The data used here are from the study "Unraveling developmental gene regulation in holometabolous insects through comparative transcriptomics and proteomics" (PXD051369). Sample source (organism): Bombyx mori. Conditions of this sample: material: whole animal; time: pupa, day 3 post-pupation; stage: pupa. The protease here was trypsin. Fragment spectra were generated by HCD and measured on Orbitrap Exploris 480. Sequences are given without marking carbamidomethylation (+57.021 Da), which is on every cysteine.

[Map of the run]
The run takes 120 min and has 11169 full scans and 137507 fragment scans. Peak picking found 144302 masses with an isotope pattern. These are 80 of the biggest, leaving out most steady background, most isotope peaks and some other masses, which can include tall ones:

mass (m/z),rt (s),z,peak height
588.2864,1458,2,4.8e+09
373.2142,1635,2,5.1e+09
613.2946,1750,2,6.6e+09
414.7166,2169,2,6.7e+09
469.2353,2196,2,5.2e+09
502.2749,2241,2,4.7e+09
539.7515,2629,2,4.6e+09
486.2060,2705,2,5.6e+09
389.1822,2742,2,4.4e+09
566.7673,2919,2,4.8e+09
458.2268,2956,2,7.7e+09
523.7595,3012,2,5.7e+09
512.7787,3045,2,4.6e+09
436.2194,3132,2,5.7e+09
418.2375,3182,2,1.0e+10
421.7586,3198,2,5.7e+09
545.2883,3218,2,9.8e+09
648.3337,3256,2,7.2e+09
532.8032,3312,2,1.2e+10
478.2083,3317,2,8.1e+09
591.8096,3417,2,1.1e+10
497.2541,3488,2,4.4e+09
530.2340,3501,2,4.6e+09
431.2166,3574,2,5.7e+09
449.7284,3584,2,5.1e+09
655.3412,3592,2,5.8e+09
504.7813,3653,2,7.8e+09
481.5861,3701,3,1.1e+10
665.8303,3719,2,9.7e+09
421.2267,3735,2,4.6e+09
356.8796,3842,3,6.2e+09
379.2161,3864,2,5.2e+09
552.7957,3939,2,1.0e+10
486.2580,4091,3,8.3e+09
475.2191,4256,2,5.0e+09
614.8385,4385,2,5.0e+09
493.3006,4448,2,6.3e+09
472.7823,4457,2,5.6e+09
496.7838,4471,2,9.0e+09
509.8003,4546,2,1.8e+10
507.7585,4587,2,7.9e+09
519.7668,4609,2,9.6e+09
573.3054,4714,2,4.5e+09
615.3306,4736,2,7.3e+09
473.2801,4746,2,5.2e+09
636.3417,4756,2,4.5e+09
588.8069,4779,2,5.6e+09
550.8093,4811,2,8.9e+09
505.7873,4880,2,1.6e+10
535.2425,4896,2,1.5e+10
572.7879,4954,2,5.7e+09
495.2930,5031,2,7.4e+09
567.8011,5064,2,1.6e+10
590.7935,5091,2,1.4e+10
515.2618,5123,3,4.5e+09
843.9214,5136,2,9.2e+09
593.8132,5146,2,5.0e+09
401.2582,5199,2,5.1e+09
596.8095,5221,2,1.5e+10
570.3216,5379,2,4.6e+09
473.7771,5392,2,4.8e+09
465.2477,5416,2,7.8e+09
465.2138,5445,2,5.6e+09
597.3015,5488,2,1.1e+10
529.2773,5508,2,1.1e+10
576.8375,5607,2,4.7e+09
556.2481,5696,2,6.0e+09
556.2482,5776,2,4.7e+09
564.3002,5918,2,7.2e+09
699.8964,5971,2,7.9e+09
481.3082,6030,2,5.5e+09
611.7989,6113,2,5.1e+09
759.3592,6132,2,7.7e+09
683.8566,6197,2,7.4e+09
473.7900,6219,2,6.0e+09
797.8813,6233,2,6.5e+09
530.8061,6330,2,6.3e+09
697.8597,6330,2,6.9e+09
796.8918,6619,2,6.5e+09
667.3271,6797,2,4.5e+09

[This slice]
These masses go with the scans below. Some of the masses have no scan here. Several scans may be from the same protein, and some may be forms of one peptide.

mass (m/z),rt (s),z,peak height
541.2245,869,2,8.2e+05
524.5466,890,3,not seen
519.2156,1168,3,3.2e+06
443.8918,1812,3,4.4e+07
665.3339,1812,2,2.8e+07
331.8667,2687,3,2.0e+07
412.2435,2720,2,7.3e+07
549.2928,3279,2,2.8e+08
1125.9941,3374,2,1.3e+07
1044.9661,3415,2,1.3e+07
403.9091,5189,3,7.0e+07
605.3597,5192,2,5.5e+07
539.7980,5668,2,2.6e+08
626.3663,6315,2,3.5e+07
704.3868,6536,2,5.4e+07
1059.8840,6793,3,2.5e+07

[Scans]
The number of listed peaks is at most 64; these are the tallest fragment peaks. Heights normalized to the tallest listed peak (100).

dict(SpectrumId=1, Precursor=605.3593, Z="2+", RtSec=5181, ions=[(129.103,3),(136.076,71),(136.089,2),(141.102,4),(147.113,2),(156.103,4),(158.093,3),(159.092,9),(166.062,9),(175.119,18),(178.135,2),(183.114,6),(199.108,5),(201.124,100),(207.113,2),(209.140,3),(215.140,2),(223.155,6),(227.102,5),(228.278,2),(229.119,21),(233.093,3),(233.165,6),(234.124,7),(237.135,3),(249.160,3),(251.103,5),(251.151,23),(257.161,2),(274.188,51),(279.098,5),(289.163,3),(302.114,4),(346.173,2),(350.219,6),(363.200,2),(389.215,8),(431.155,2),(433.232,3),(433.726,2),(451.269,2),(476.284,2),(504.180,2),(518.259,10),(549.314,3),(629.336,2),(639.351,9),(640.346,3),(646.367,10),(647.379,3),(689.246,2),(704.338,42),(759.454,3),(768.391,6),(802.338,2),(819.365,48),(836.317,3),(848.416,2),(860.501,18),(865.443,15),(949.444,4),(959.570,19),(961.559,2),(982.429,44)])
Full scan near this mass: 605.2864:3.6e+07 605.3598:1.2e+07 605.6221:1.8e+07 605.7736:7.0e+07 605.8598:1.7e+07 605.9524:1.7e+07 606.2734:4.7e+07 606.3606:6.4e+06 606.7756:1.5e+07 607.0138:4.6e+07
Marked peaks: 175.12 y(1)+ | 549.31 y(4)+ | 646.37 y(5)+ | 759.45 y(6)+ | 860.50 y(7)+ | 959.57 y(8)+ | 251.15 b(2)+ | 350.22 b(3)+ | 451.27 b(4)+ | 158.09 y(1)-NH3+ | 629.34 y(5)-NH3+ | 223.16 a(2)+
Sequences that fit:
1) LHVTLPFVQR: 0.98

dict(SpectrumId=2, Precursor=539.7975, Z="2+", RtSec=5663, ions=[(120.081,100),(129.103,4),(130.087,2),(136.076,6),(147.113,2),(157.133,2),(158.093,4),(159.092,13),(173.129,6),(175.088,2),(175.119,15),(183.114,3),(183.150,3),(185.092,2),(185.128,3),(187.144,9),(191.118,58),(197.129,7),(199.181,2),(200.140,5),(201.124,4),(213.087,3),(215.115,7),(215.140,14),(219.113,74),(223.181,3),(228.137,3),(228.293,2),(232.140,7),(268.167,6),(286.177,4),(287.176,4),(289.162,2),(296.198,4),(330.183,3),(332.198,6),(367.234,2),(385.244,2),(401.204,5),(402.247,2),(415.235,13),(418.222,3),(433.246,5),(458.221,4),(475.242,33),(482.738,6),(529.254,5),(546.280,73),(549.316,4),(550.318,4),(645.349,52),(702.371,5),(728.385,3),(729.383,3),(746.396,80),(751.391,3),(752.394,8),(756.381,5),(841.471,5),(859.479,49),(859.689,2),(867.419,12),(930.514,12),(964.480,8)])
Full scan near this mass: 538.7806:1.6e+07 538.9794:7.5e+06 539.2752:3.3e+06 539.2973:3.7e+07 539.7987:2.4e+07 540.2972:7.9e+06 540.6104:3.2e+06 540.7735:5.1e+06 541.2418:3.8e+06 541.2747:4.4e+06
Marked peaks: 175.12 y(1)+ | 232.14 y(2)+ | 418.22 y(3)+ | 475.24 y(4)+ | 546.28 y(5)+ | 645.35 y(6)+ | 746.40 y(7)+ | 859.48 y(8)+ | 930.51 y(9)+ | 219.11 b(2)+ | 332.20 b(3)+ | 433.25 b(4)+ | 158.09 y(1)-NH3+ | 215.12 y(2)-NH3+ | 529.25 y(5)-NH3+ | 728.39 y(7)-H2O+ | 841.47 y(8)-H2O+ | 415.24 b(4)-H2O+ | 191.12 a(2)+ | 157.13 internal AL-CO | 173.13 internal TV-CO | 183.11 internal TV-H2O | 185.13 internal AL | 187.14 internal LT-CO | 197.13 internal LT-H2O | 201.12 internal TV | 215.14 internal LT | 228.14 internal VAG | 268.17 internal ALT-H2O | 286.18 internal ALT | 385.24 internal ALTV | 120.08 F immonium | 159.09 W immonium | 729.38 y(7)-H2O+ isotope
Sequences that fit:
1) FALTVAGWGR isolated at M+1: 0.99

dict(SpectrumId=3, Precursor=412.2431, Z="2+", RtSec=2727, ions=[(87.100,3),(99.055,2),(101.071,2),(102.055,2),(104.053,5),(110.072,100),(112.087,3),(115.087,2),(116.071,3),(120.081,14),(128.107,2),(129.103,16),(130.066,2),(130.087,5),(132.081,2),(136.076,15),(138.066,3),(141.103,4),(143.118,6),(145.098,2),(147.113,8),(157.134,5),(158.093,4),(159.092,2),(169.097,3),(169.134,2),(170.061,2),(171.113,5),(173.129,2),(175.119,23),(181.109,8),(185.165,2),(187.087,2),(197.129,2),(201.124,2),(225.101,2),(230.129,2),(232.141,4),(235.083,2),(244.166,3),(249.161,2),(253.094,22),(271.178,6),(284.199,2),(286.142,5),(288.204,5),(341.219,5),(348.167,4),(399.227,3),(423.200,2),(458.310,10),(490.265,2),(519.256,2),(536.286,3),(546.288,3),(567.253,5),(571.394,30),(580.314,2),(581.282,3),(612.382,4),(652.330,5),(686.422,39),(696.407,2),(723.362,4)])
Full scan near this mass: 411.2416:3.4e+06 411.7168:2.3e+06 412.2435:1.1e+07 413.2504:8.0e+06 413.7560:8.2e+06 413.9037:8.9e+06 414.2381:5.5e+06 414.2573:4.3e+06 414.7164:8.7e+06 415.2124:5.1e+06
Marked peaks: 175.12 y(1)+ | 288.20 y(2)+ | 458.31 y(4)+ | 571.39 y(5)+ | 686.42 y(6)+ | 253.09 b(2)+ | 423.20 b(4)+ | 536.29 b(5)+ | 158.09 y(1)-NH3+ | 271.18 y(2)-NH3+ | 235.08 b(2)-H2O+ | 348.17 b(3)-H2O+ | 225.10 a(2)+ | 143.12 internal IG-CO | 171.11 internal IG | 284.20 internal IGL | 286.14 internal DIG | 399.23 internal DIGL | 110.07 H immonium | 112.09 R-NH3 immonium
Sequences that fit:
1) HDIGLIR: 0.99

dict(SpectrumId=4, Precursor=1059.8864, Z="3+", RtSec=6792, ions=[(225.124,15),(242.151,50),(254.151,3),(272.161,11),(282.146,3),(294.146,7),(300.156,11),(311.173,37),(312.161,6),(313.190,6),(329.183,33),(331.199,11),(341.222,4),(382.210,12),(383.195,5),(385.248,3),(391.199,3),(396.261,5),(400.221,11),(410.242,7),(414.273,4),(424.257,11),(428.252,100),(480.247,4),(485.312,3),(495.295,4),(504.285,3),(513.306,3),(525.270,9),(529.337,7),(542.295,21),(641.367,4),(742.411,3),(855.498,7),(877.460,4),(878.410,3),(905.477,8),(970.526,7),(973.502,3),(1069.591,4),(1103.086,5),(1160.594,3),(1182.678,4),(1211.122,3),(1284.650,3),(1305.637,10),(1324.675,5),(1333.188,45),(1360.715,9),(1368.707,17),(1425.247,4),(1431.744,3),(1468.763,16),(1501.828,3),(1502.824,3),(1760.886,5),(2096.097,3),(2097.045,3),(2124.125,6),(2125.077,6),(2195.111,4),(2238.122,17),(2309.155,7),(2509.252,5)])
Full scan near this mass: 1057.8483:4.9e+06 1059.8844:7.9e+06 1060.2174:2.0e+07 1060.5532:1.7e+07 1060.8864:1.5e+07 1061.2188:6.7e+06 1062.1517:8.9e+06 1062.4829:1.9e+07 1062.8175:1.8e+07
Marked peaks: 331.20 y(3)+ | 428.25 y(4)+ | 542.30 y(5)+ | 641.37 y(6)+ | 742.41 y(7)+ | 905.48 y(8)+ | 1305.64 y(12)+ | 1103.09 y(19)++ | 1160.59 y(20)++ | 1211.12 y(21)++ | 1284.65 y(22)++ | 1333.19 y(23)++ | 1368.71 y(24)++ | 1425.25 y(25)++ | 1468.76 y(26)++ | 242.15 b(2)+ | 329.18 b(3)+ | 513.31 b(5)+ | 973.50 b(9)+ | 313.19 y(3)-H2O+ | 410.24 y(4)-H2O+ | 525.27 y(5)-NH3+ | 1324.68 y(23)-NH3++ | 225.12 b(2)-NH3+ | 311.17 b(3)-H2O+ | 312.16 b(3)-NH3+ | 424.26 b(4)-H2O+ | 495.30 b(5)-H2O+ | 485.31 a(5)+ | 254.15 internal SIA-H2O | 272.16 internal SIA | 282.15 internal PPS | 400.22 internal QSIA
Sequences that fit:
1) LQSIAPFTDFIRPICLPSTDYTVNPPSK: 0.99

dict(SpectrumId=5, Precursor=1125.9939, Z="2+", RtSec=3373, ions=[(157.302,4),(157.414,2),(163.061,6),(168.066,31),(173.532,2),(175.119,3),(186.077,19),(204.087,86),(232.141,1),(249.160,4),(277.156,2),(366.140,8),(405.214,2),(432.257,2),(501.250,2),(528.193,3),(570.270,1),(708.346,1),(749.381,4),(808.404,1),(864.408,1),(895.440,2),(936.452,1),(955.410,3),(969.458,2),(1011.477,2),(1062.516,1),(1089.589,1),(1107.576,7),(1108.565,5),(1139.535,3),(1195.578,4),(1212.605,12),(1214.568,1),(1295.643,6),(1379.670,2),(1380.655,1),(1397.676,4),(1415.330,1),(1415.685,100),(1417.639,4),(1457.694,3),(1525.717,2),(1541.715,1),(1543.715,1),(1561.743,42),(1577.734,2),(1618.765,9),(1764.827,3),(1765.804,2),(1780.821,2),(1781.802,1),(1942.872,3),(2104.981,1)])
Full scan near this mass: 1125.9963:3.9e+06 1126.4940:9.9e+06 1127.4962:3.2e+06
Marked peaks: 175.12 y(1)+ | 432.26 y(4)+ | 808.40 y(7)+ | 936.45 y(8)+ | 277.16 b(2)+ | 405.21 b(3)+ | 249.16 a(2)+ | 168.07 oxonium HexNAc-2H2O | 186.08 oxonium HexNAc-H2O | 204.09 oxonium HexNAc | 366.14 oxonium HexHexNAc | 528.19 oxonium Hex2HexNAc | 708.35 Y1++ | 1212.61 Y0+ | 1415.69 Y1+ | 1561.74 Y1+Fuc+ | 1618.77 Y2+ | 1764.83 Y2+Fuc+ | 1780.82 Y3+ | 1942.87 Y4+
Sequences that fit:
1) YLQFDN[Glycan:HexNAc2Hex3Fuc1]GTVR: 0.90

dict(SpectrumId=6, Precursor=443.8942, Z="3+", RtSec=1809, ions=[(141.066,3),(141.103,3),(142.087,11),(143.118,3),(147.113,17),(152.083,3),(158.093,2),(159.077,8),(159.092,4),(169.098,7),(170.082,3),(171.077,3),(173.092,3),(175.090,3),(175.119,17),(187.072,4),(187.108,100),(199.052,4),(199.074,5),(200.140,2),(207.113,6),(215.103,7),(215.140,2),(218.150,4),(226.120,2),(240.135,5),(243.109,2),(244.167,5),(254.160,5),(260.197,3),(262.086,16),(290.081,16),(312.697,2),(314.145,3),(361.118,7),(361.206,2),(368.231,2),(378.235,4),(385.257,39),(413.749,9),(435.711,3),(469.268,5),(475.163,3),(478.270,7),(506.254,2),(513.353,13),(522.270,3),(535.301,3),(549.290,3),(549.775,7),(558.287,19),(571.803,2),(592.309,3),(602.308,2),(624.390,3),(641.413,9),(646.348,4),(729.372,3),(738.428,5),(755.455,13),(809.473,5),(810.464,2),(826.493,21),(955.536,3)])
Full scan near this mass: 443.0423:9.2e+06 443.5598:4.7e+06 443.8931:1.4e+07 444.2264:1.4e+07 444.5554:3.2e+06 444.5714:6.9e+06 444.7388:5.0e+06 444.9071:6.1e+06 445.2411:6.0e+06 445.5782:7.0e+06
Marked peaks: 175.12 y(1)+ | 385.26 y(3)+ | 513.35 y(4)+ | 641.41 y(5)+ | 755.46 y(6)+ | 378.24 y(6)++ | 826.49 y(7)+ | 413.75 y(7)++ | 955.54 y(8)+ | 478.27 y(8)++ | 558.29 y(9)++ | 215.10 b(2)+ | 158.09 y(1)-NH3+ | 368.23 y(3)-NH3+ | 624.39 y(5)-NH3+ | 312.70 y(5)-NH3++ | 738.43 y(6)-NH3+ | 809.47 y(7)-NH3+ | 469.27 y(8)-H2O++ | 549.78 y(9)-NH3++ | 187.11 a(2)+ | 243.11 internal NQ | 262.09 internal CE-CO | 290.08 internal CE | 314.15 internal ANQ | 361.12 internal CEA | 475.16 internal CEAN
Sequences that fit:
1) DVCEANQKPLR: 0.90

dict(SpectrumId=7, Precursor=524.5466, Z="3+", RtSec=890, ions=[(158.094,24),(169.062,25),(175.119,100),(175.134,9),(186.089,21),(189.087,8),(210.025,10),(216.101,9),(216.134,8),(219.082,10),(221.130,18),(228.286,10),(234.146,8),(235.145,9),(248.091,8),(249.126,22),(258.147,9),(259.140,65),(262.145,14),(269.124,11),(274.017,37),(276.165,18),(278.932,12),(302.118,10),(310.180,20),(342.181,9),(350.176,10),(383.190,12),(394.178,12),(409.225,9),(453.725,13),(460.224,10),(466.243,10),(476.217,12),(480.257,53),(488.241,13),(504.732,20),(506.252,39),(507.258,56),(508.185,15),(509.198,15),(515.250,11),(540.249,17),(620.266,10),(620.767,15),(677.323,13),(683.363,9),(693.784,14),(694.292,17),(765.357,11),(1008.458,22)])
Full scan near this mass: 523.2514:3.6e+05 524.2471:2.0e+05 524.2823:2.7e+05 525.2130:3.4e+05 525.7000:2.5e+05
Marked peaks: 394.18 y(3)+ | 509.20 y(4)+ | 765.36 y(7)+ | 383.19 y(7)++ | 476.22 y(9)++ | 1008.46 y(10)+ | 504.73 y(10)++ | 540.25 y(11)++ | 620.27 y(12)++ | 693.78 y(13)++ | 186.09 b(2)+ | 169.06 b(2)-NH3+ | 158.09 a(2)+ | 620.77 y(12)++ isotope | 694.29 y(13)++ isotope
Sequences that fit:
1) GQM[Oxidation]CAGGEAGKDSCK: 0.99

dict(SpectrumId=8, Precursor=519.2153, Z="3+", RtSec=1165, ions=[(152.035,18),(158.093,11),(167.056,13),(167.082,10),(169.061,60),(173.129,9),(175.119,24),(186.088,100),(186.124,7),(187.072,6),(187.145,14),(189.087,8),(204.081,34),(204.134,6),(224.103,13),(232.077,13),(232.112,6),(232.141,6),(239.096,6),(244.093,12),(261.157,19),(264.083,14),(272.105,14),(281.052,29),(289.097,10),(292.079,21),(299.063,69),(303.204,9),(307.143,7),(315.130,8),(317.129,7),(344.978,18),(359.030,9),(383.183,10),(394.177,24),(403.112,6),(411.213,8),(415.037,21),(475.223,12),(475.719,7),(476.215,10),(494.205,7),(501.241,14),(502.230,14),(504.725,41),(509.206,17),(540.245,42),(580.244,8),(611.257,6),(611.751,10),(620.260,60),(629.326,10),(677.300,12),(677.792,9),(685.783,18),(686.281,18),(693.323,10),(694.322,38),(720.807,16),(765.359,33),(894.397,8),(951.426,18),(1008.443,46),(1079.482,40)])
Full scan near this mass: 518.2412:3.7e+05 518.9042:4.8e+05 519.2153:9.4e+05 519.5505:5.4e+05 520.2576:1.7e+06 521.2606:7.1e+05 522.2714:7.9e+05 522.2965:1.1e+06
Compared with scan 7, this peptide measures about 15.99 Da lighter. Shared peaks include scan 7's y(4)+, y(7)+, y(7)++, y(9)++, y(10)+, y(10)++, y(11)++ and y(12)++. Shifted by that mass, divided by the ion's charge: that scan's y(13)++ to 685.78.
Marked peaks: 307.14 y(2)+ | 394.18 y(3)+ | 509.21 y(4)+ | 694.32 y(6)+ | 765.36 y(7)+ | 383.18 y(7)++ | 894.40 y(8)+ | 951.43 y(9)+ | 476.22 y(9)++ | 1008.44 y(10)+ | 504.73 y(10)++ | 1079.48 y(11)+ | 540.25 y(11)++ | 620.26 y(12)++ | 685.78 y(13)++ | 186.09 b(2)+ | 317.13 b(3)+ | 677.30 y(6)-NH3+ | 611.26 y(12)-H2O++ | 611.75 y(12)-NH3++ | 169.06 b(2)-NH3+ | 158.09 a(2)+ | 186.12 internal GK | 187.07 internal GE | 204.08 internal CA-CO | 232.08 internal CA | 244.09 internal GGE | 264.08 internal MC-CO | 289.10 internal CAG | 292.08 internal MC | 315.13 internal AGGE | 686.28 y(13)++ isotope
Sequences that fit:
1) GQMCAGGEAGKDSCK: 0.99

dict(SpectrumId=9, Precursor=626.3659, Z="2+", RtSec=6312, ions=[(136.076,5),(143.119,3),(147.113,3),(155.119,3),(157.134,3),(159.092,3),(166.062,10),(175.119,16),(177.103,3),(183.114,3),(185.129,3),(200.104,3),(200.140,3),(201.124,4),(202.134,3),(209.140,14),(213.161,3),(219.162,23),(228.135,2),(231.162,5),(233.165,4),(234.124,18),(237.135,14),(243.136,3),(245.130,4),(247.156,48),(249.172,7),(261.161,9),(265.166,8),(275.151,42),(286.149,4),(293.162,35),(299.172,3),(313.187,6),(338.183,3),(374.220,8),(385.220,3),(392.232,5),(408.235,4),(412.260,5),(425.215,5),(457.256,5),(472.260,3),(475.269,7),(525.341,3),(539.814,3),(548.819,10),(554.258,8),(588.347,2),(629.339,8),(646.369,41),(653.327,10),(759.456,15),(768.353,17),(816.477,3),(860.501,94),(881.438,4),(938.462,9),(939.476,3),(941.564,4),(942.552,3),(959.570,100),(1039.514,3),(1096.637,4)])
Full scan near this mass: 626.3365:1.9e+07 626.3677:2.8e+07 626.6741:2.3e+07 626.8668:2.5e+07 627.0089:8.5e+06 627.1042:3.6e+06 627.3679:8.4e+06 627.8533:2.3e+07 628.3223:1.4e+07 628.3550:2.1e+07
Compared with scan 1, the neutral mass is about 42.01 Da heavier. Recurring here: scan 1's y(1)+, y(5)+, y(6)+, y(7)+ and y(8)+. Shifted by that mass: that scan's b(2)+ to 293.16, b(3)+ to 392.23.
Marked peaks: 175.12 y(1)+ | 646.37 y(5)+ | 759.46 y(6)+ | 860.50 y(7)+ | 959.57 y(8)+ | 1096.64 y(9)+ | 548.82 y(9)++ | 293.16 b(2)+ | 392.23 b(3)+ | 286.15 y(2)-NH3+ | 385.22 y(3)-NH3+ | 629.34 y(5)-NH3+ | 941.56 y(8)-H2O+ | 942.55 y(8)-NH3+ | 539.81 y(9)-H2O++ | 275.15 b(2)-H2O+ | 374.22 b(3)-H2O+ | 475.27 b(4)-H2O+ | 588.35 b(5)-H2O+ | 265.17 a(2)+ | 183.11 internal VT-H2O | 200.14 internal VQ-CO | 201.12 internal VT | 209.14 internal HV-CO | 228.14 internal VQ | 237.14 internal HV | 245.13 internal PF | 338.18 internal HVT | 472.26 internal PFVQ
Sequences that fit:
1) [Acetyl]-LHVTLPFVQR: 0.85

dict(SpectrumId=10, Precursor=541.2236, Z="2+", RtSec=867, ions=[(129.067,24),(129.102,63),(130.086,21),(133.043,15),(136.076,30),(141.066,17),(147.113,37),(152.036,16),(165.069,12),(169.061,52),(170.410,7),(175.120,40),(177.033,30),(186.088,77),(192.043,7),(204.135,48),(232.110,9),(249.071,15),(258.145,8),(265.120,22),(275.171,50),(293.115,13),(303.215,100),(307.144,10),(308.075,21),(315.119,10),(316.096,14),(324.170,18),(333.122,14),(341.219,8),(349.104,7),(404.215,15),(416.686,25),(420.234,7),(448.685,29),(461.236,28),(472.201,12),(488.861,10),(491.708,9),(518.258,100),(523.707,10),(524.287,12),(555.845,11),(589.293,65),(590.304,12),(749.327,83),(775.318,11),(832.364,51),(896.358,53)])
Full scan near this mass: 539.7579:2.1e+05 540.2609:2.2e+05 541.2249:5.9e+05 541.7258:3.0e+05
Compared with scan 7, this peptide measures about 490.19 Da lighter. The peaks in common include that scan's b(2)+. Moved by the same mass, divided by the ion's charge: scan 7's y(7)+ to 275.17 (y(3)+ here), y(13)++ to 448.69 (y(9)++ here).
Marked peaks: 147.11 y(1)+ | 204.14 y(2)+ | 275.17 y(3)+ | 404.22 y(4)+ | 461.24 y(5)+ | 518.26 y(6)+ | 589.29 y(7)+ | 749.33 y(8)+ | 896.36 y(9)+ | 448.69 y(9)++ | 186.09 b(2)+ | 333.12 b(3)+ | 129.10 y(1)-H2O+ | 130.09 y(1)-NH3+ | 258.15 y(3)-NH3+ | 832.36 y(9)-CH4SO+ | 416.69 y(9)-CH4SO++ | 169.06 b(2)-NH3+ | 316.10 b(3)-NH3+ | 129.07 internal AG | 308.08 internal M[Oxidation]C | 133.04 C(cam) immonium
Sequences that fit:
1) GQM[Oxidation]CAGGEAGK: 0.99

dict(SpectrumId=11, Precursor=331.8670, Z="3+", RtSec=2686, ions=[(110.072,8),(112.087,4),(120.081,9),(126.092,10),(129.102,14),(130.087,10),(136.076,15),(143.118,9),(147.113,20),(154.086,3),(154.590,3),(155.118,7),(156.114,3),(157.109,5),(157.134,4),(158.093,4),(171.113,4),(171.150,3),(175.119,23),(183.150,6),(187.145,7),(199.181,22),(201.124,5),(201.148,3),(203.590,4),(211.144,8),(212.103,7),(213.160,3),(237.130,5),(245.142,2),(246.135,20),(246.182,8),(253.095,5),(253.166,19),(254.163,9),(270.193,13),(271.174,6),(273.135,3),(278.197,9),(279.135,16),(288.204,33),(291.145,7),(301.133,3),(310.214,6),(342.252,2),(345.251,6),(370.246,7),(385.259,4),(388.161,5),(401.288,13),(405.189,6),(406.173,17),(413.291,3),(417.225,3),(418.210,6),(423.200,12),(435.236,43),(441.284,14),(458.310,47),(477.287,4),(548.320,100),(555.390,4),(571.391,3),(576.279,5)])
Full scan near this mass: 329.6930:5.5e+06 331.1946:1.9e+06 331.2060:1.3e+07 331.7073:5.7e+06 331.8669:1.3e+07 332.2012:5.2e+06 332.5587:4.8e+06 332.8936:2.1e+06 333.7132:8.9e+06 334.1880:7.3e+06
Compared with scan 3, the neutral mass is about 170.11 Da heavier. The peaks in common include that scan's y(1)+, y(2)+, y(4)+ and y(5)+. Shifted by that mass: scan 3's b(2)+ to 423.20 (b(3)+ here).
Marked peaks: 175.12 y(1)+ | 288.20 y(2)+ | 401.29 y(3)+ | 201.15 y(3)++ | 458.31 y(4)+ | 571.39 y(5)+ | 171.11 b(1)+ | 154.59 b(2)++ | 423.20 b(3)+ | 212.10 b(3)++ | 157.11 y(1)-H2O+ | 158.09 y(1)-NH3+ | 270.19 y(2)-H2O+ | 271.17 y(2)-NH3+ | 441.28 y(4)-NH3+ | 291.15 b(2)-NH3+ | 405.19 b(3)-H2O+ | 406.17 b(3)-NH3+ | 203.59 b(3)-NH3++ | 576.28 b(5)-NH3+ | 143.12 a(1)+ | 110.07 H immonium | 112.09 R-NH3 immonium
Sequences that fit:
1) [Acetyl]-KHDIGLIR: 0.90

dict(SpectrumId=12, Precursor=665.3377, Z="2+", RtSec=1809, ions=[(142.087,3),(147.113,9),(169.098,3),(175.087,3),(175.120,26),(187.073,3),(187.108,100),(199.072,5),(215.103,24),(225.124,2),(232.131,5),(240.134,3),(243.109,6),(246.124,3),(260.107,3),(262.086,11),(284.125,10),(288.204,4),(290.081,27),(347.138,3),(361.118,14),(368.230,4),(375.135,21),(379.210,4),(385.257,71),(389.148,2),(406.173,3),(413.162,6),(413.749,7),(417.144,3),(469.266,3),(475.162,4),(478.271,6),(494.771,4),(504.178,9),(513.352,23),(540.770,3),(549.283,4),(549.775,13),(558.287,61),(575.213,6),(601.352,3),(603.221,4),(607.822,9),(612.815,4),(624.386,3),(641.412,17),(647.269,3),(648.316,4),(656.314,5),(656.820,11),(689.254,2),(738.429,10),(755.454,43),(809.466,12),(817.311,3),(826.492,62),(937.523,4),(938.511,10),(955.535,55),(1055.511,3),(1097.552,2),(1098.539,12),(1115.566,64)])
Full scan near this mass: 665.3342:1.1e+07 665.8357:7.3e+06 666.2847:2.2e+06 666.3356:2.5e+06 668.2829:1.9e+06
Same neutral mass as scan 6, at another charge and at about the same time. Shared peaks include that scan's y(4)+, y(5)+, y(6)+, y(7)+, y(7)++, y(8)+, y(8)++ and y(9)++.
Marked peaks: 175.12 y(1)+ | 288.20 y(2)+ | 385.26 y(3)+ | 513.35 y(4)+ | 641.41 y(5)+ | 755.45 y(6)+ | 826.49 y(7)+ | 413.75 y(7)++ | 955.54 y(8)+ | 478.27 y(8)++ | 1115.57 y(9)+ | 558.29 y(9)++ | 607.82 y(10)++ | 215.10 b(2)+ | 375.14 b(3)+ | 504.18 b(4)+ | 575.21 b(5)+ | 689.25 b(6)+ | 817.31 b(7)+ | 368.23 y(3)-NH3+ | 624.39 y(5)-NH3+ | 738.43 y(6)-NH3+ | 809.47 y(7)-NH3+ | 937.52 y(8)-H2O+ | 938.51 y(8)-NH3+ | 469.27 y(8)-H2O++ | 1097.55 y(9)-H2O+ | 1098.54 y(9)-NH3+ | 549.28 y(9)-H2O++ | 549.78 y(9)-NH3++ | 187.11 a(2)+ | 347.14 a(3)+ | 656.82 precursor-NH3++ | 243.11 internal NQ | 260.11 internal VC | 262.09 internal CE-CO | 290.08 internal CE | 361.12 internal CEA | 389.15 internal VCE | 475.16 internal CEAN
Sequences that fit:
1) DVCEANQKPLR: 0.90

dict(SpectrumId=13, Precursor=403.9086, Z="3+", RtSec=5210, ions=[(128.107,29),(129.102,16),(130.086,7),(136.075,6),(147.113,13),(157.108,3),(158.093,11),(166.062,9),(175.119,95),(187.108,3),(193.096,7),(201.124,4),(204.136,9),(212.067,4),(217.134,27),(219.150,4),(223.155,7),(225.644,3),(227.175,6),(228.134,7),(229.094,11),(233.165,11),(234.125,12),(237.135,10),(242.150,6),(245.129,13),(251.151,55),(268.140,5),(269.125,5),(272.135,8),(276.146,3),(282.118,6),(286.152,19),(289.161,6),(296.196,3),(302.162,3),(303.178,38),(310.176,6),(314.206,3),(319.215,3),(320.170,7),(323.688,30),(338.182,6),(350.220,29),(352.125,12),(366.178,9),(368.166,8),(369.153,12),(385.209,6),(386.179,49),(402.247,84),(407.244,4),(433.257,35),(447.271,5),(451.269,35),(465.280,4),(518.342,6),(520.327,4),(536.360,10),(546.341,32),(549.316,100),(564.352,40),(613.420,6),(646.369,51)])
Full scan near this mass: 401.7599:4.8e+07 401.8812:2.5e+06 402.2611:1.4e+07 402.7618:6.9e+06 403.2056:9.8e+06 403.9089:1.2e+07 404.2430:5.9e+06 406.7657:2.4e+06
The same neutral mass as scan 1, in a different charge state and at about the same time. Shared peaks include scan 1's b(2)+, b(3)+, b(4)+, y(1)+, y(4)+ and y(5)+.
Marked peaks: 175.12 y(1)+ | 303.18 y(2)+ | 402.25 y(3)+ | 549.32 y(4)+ | 646.37 y(5)+ | 323.69 y(5)++ | 251.15 b(2)+ | 350.22 b(3)+ | 451.27 b(4)+ | 564.35 b(5)+ | 157.11 y(1)-H2O+ | 158.09 y(1)-NH3+ | 286.15 y(2)-NH3+ | 433.26 b(4)-H2O+ | 217.13 b(4)-H2O++ | 546.34 b(5)-H2O+ | 223.16 a(2)+ | 536.36 a(5)+ | 201.12 internal VT | 228.13 internal VQ | 237.14 internal HV | 245.13 internal PF | 296.20 internal VTL-H2O | 314.21 internal VTL | 320.17 internal HVT-H2O | 338.18 internal HVT
Sequences that fit:
1) LHVTLPFVQR: 0.99

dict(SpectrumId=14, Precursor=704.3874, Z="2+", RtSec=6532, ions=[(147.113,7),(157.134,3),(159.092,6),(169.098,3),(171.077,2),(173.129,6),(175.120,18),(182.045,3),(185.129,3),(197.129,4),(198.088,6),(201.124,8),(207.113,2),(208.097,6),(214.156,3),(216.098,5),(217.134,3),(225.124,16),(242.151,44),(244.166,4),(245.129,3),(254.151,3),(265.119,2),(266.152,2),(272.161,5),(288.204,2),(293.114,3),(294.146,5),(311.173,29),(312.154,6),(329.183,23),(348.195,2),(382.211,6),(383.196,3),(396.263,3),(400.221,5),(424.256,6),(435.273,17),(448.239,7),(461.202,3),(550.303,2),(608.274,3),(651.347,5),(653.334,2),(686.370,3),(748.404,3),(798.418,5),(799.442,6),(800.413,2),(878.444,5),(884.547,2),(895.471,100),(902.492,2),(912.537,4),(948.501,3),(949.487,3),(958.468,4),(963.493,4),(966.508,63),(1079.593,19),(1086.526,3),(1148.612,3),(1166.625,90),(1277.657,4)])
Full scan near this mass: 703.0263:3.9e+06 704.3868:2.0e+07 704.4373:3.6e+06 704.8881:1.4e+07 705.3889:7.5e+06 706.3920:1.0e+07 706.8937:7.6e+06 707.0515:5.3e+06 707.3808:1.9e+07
Compared with scan 4, this peptide measures about 1769.88 Da lighter. Recurring here: scan 4's b(2)+ and b(3)+. Moved by the same mass, divided by the ion's charge: scan 4's y(23)++ to 448.24 (y(7)++ here).
Marked peaks: 175.12 y(1)+ | 288.20 y(2)+ | 435.27 y(3)+ | 550.30 y(4)+ | 651.35 y(5)+ | 798.42 y(6)+ | 895.47 y(7)+ | 448.24 y(7)++ | 966.51 y(8)+ | 1079.59 y(9)+ | 1166.63 y(10)+ | 242.15 b(2)+ | 329.18 b(3)+ | 878.44 y(7)-NH3+ | 948.50 y(8)-H2O+ | 949.49 y(8)-NH3+ | 1148.61 y(10)-H2O+ | 1277.66 y(11)-NH3+ | 225.12 b(2)-NH3+ | 311.17 b(3)-H2O+ | 312.15 b(3)-NH3+ | 424.26 b(4)-H2O+ | 214.16 a(2)+ | 157.13 internal IA-CO | 169.10 internal AP | 173.13 internal SI-CO | 185.13 internal IA | 198.09 internal QS-H2O | 201.12 internal SI | 216.10 internal QS | 217.13 internal PF-CO | 245.13 internal PF | 254.15 internal SIA-H2O | 272.16 internal SIA | 400.22 internal QSIA | 461.20 internal PFTD | 608.27 internal PFTDF
Sequences that fit:
1) LQSIAPFTDFIR: 0.99

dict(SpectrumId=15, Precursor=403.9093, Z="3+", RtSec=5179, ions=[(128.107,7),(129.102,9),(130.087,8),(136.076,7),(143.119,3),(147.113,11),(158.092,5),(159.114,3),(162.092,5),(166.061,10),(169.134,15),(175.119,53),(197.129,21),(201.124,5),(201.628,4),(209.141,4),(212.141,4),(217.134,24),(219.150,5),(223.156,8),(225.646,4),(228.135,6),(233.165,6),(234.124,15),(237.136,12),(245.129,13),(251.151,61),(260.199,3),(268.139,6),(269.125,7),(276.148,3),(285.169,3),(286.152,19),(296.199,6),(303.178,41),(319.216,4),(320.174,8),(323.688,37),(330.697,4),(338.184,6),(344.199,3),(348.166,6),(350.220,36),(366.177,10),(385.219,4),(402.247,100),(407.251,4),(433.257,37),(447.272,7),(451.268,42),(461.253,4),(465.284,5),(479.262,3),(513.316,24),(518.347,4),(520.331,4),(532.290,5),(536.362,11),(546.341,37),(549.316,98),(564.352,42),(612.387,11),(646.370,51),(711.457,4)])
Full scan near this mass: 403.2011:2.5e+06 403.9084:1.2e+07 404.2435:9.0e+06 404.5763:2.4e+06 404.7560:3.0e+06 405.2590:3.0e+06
Same neutral mass as scan 1, in a different charge state and at about the same time. The peaks in common include scan 1's b(2)+, b(3)+, b(4)+, y(1)+, y(4)+ and y(5)+.
Marked peaks: 175.12 y(1)+ | 303.18 y(2)+ | 402.25 y(3)+ | 201.63 y(3)++ | 549.32 y(4)+ | 646.37 y(5)+ | 323.69 y(5)++ | 251.15 b(2)+ | 350.22 b(3)+ | 451.27 b(4)+ | 564.35 b(5)+ | 158.09 y(1)-NH3+ | 285.17 y(2)-H2O+ | 286.15 y(2)-NH3+ | 385.22 y(3)-NH3+ | 532.29 y(4)-NH3+ | 433.26 b(4)-H2O+ | 217.13 b(4)-H2O++ | 546.34 b(5)-H2O+ | 223.16 a(2)+ | 201.12 internal VT | 209.14 internal HV-CO | 228.14 internal VQ | 237.14 internal HV | 245.13 internal PF | 320.17 internal HVT-H2O | 338.18 internal HVT | 344.20 internal PFV
Sequences that fit:
1) LHVTLPFVQR: 0.99

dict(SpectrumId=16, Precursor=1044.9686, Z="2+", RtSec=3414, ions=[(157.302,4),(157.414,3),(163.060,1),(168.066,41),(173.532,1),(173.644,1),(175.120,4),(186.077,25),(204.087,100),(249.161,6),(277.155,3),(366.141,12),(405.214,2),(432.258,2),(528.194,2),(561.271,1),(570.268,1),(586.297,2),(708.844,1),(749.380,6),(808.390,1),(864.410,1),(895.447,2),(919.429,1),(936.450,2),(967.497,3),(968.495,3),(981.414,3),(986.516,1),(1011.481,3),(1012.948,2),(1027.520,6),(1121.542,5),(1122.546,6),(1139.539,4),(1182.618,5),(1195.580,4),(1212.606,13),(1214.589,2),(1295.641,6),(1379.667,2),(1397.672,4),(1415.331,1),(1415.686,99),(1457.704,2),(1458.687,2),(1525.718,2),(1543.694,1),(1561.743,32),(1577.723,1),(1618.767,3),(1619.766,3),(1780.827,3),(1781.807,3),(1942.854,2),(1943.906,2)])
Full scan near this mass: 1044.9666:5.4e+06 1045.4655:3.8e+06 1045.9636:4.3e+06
Marked peaks: 175.12 y(1)+ | 432.26 y(4)+ | 808.39 y(7)+ | 936.45 y(8)+ | 277.16 b(2)+ | 405.21 b(3)+ | 919.43 y(8)-NH3+ | 249.16 a(2)+ | 168.07 oxonium HexNAc-2H2O | 186.08 oxonium HexNAc-H2O | 204.09 oxonium HexNAc | 366.14 oxonium HexHexNAc | 528.19 oxonium Hex2HexNAc | 1212.61 Y0+ | 1415.69 Y1+ | 1561.74 Y1+Fuc+ | 1618.77 Y2+ | 1780.83 Y3+ | 1942.85 Y4+ | 1619.77 Y2+ isotope
Sequences that fit:
1) YLQFDN[Glycan:HexNAc2Hex2Fuc1]GTVR: 0.90

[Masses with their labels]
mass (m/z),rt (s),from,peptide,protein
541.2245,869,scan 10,GQM[Oxidation]CAGGEAGK,PPAE
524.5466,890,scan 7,GQM[Oxidation]CAGGEAGKDSCK,PPAE
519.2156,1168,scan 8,GQMCAGGEAGKDSCK,PPAE
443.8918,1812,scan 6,DVCEANQKPLR,PPAE
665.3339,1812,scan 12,DVCEANQKPLR,PPAE
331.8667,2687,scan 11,[Acetyl]-KHDIGLIR,PPAE
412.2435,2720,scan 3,HDIGLIR,PPAE
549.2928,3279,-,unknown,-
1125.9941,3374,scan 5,YLQFDN[Glycan:HexNAc2Hex3Fuc1]GTVR,PPAE
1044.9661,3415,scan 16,YLQFDN[Glycan:HexNAc2Hex2Fuc1]GTVR,PPAE
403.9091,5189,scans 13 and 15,LHVTLPFVQR,PPAE
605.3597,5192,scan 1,LHVTLPFVQR,PPAE
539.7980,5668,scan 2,FALTVAGWGR isolated at M+1,PPAE
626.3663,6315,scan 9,[Acetyl]-LHVTLPFVQR,PPAE
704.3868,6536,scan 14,LQSIAPFTDFIR,PPAE
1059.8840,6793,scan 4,LQSIAPFTDFIRPICLPSTDYTVNPPSK,PPAE

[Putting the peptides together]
- Scans 1, 2, 3, 4, 5, 6, 7, 8, 9, 10, 11, 12, 13, 14, 15 and 16: 10 peptides of Phenoloxidase-activating enzyme (PPAE, Q9XXV0). These scans cover residues 283-338, 344-364 and 374-388 of its 441 residues.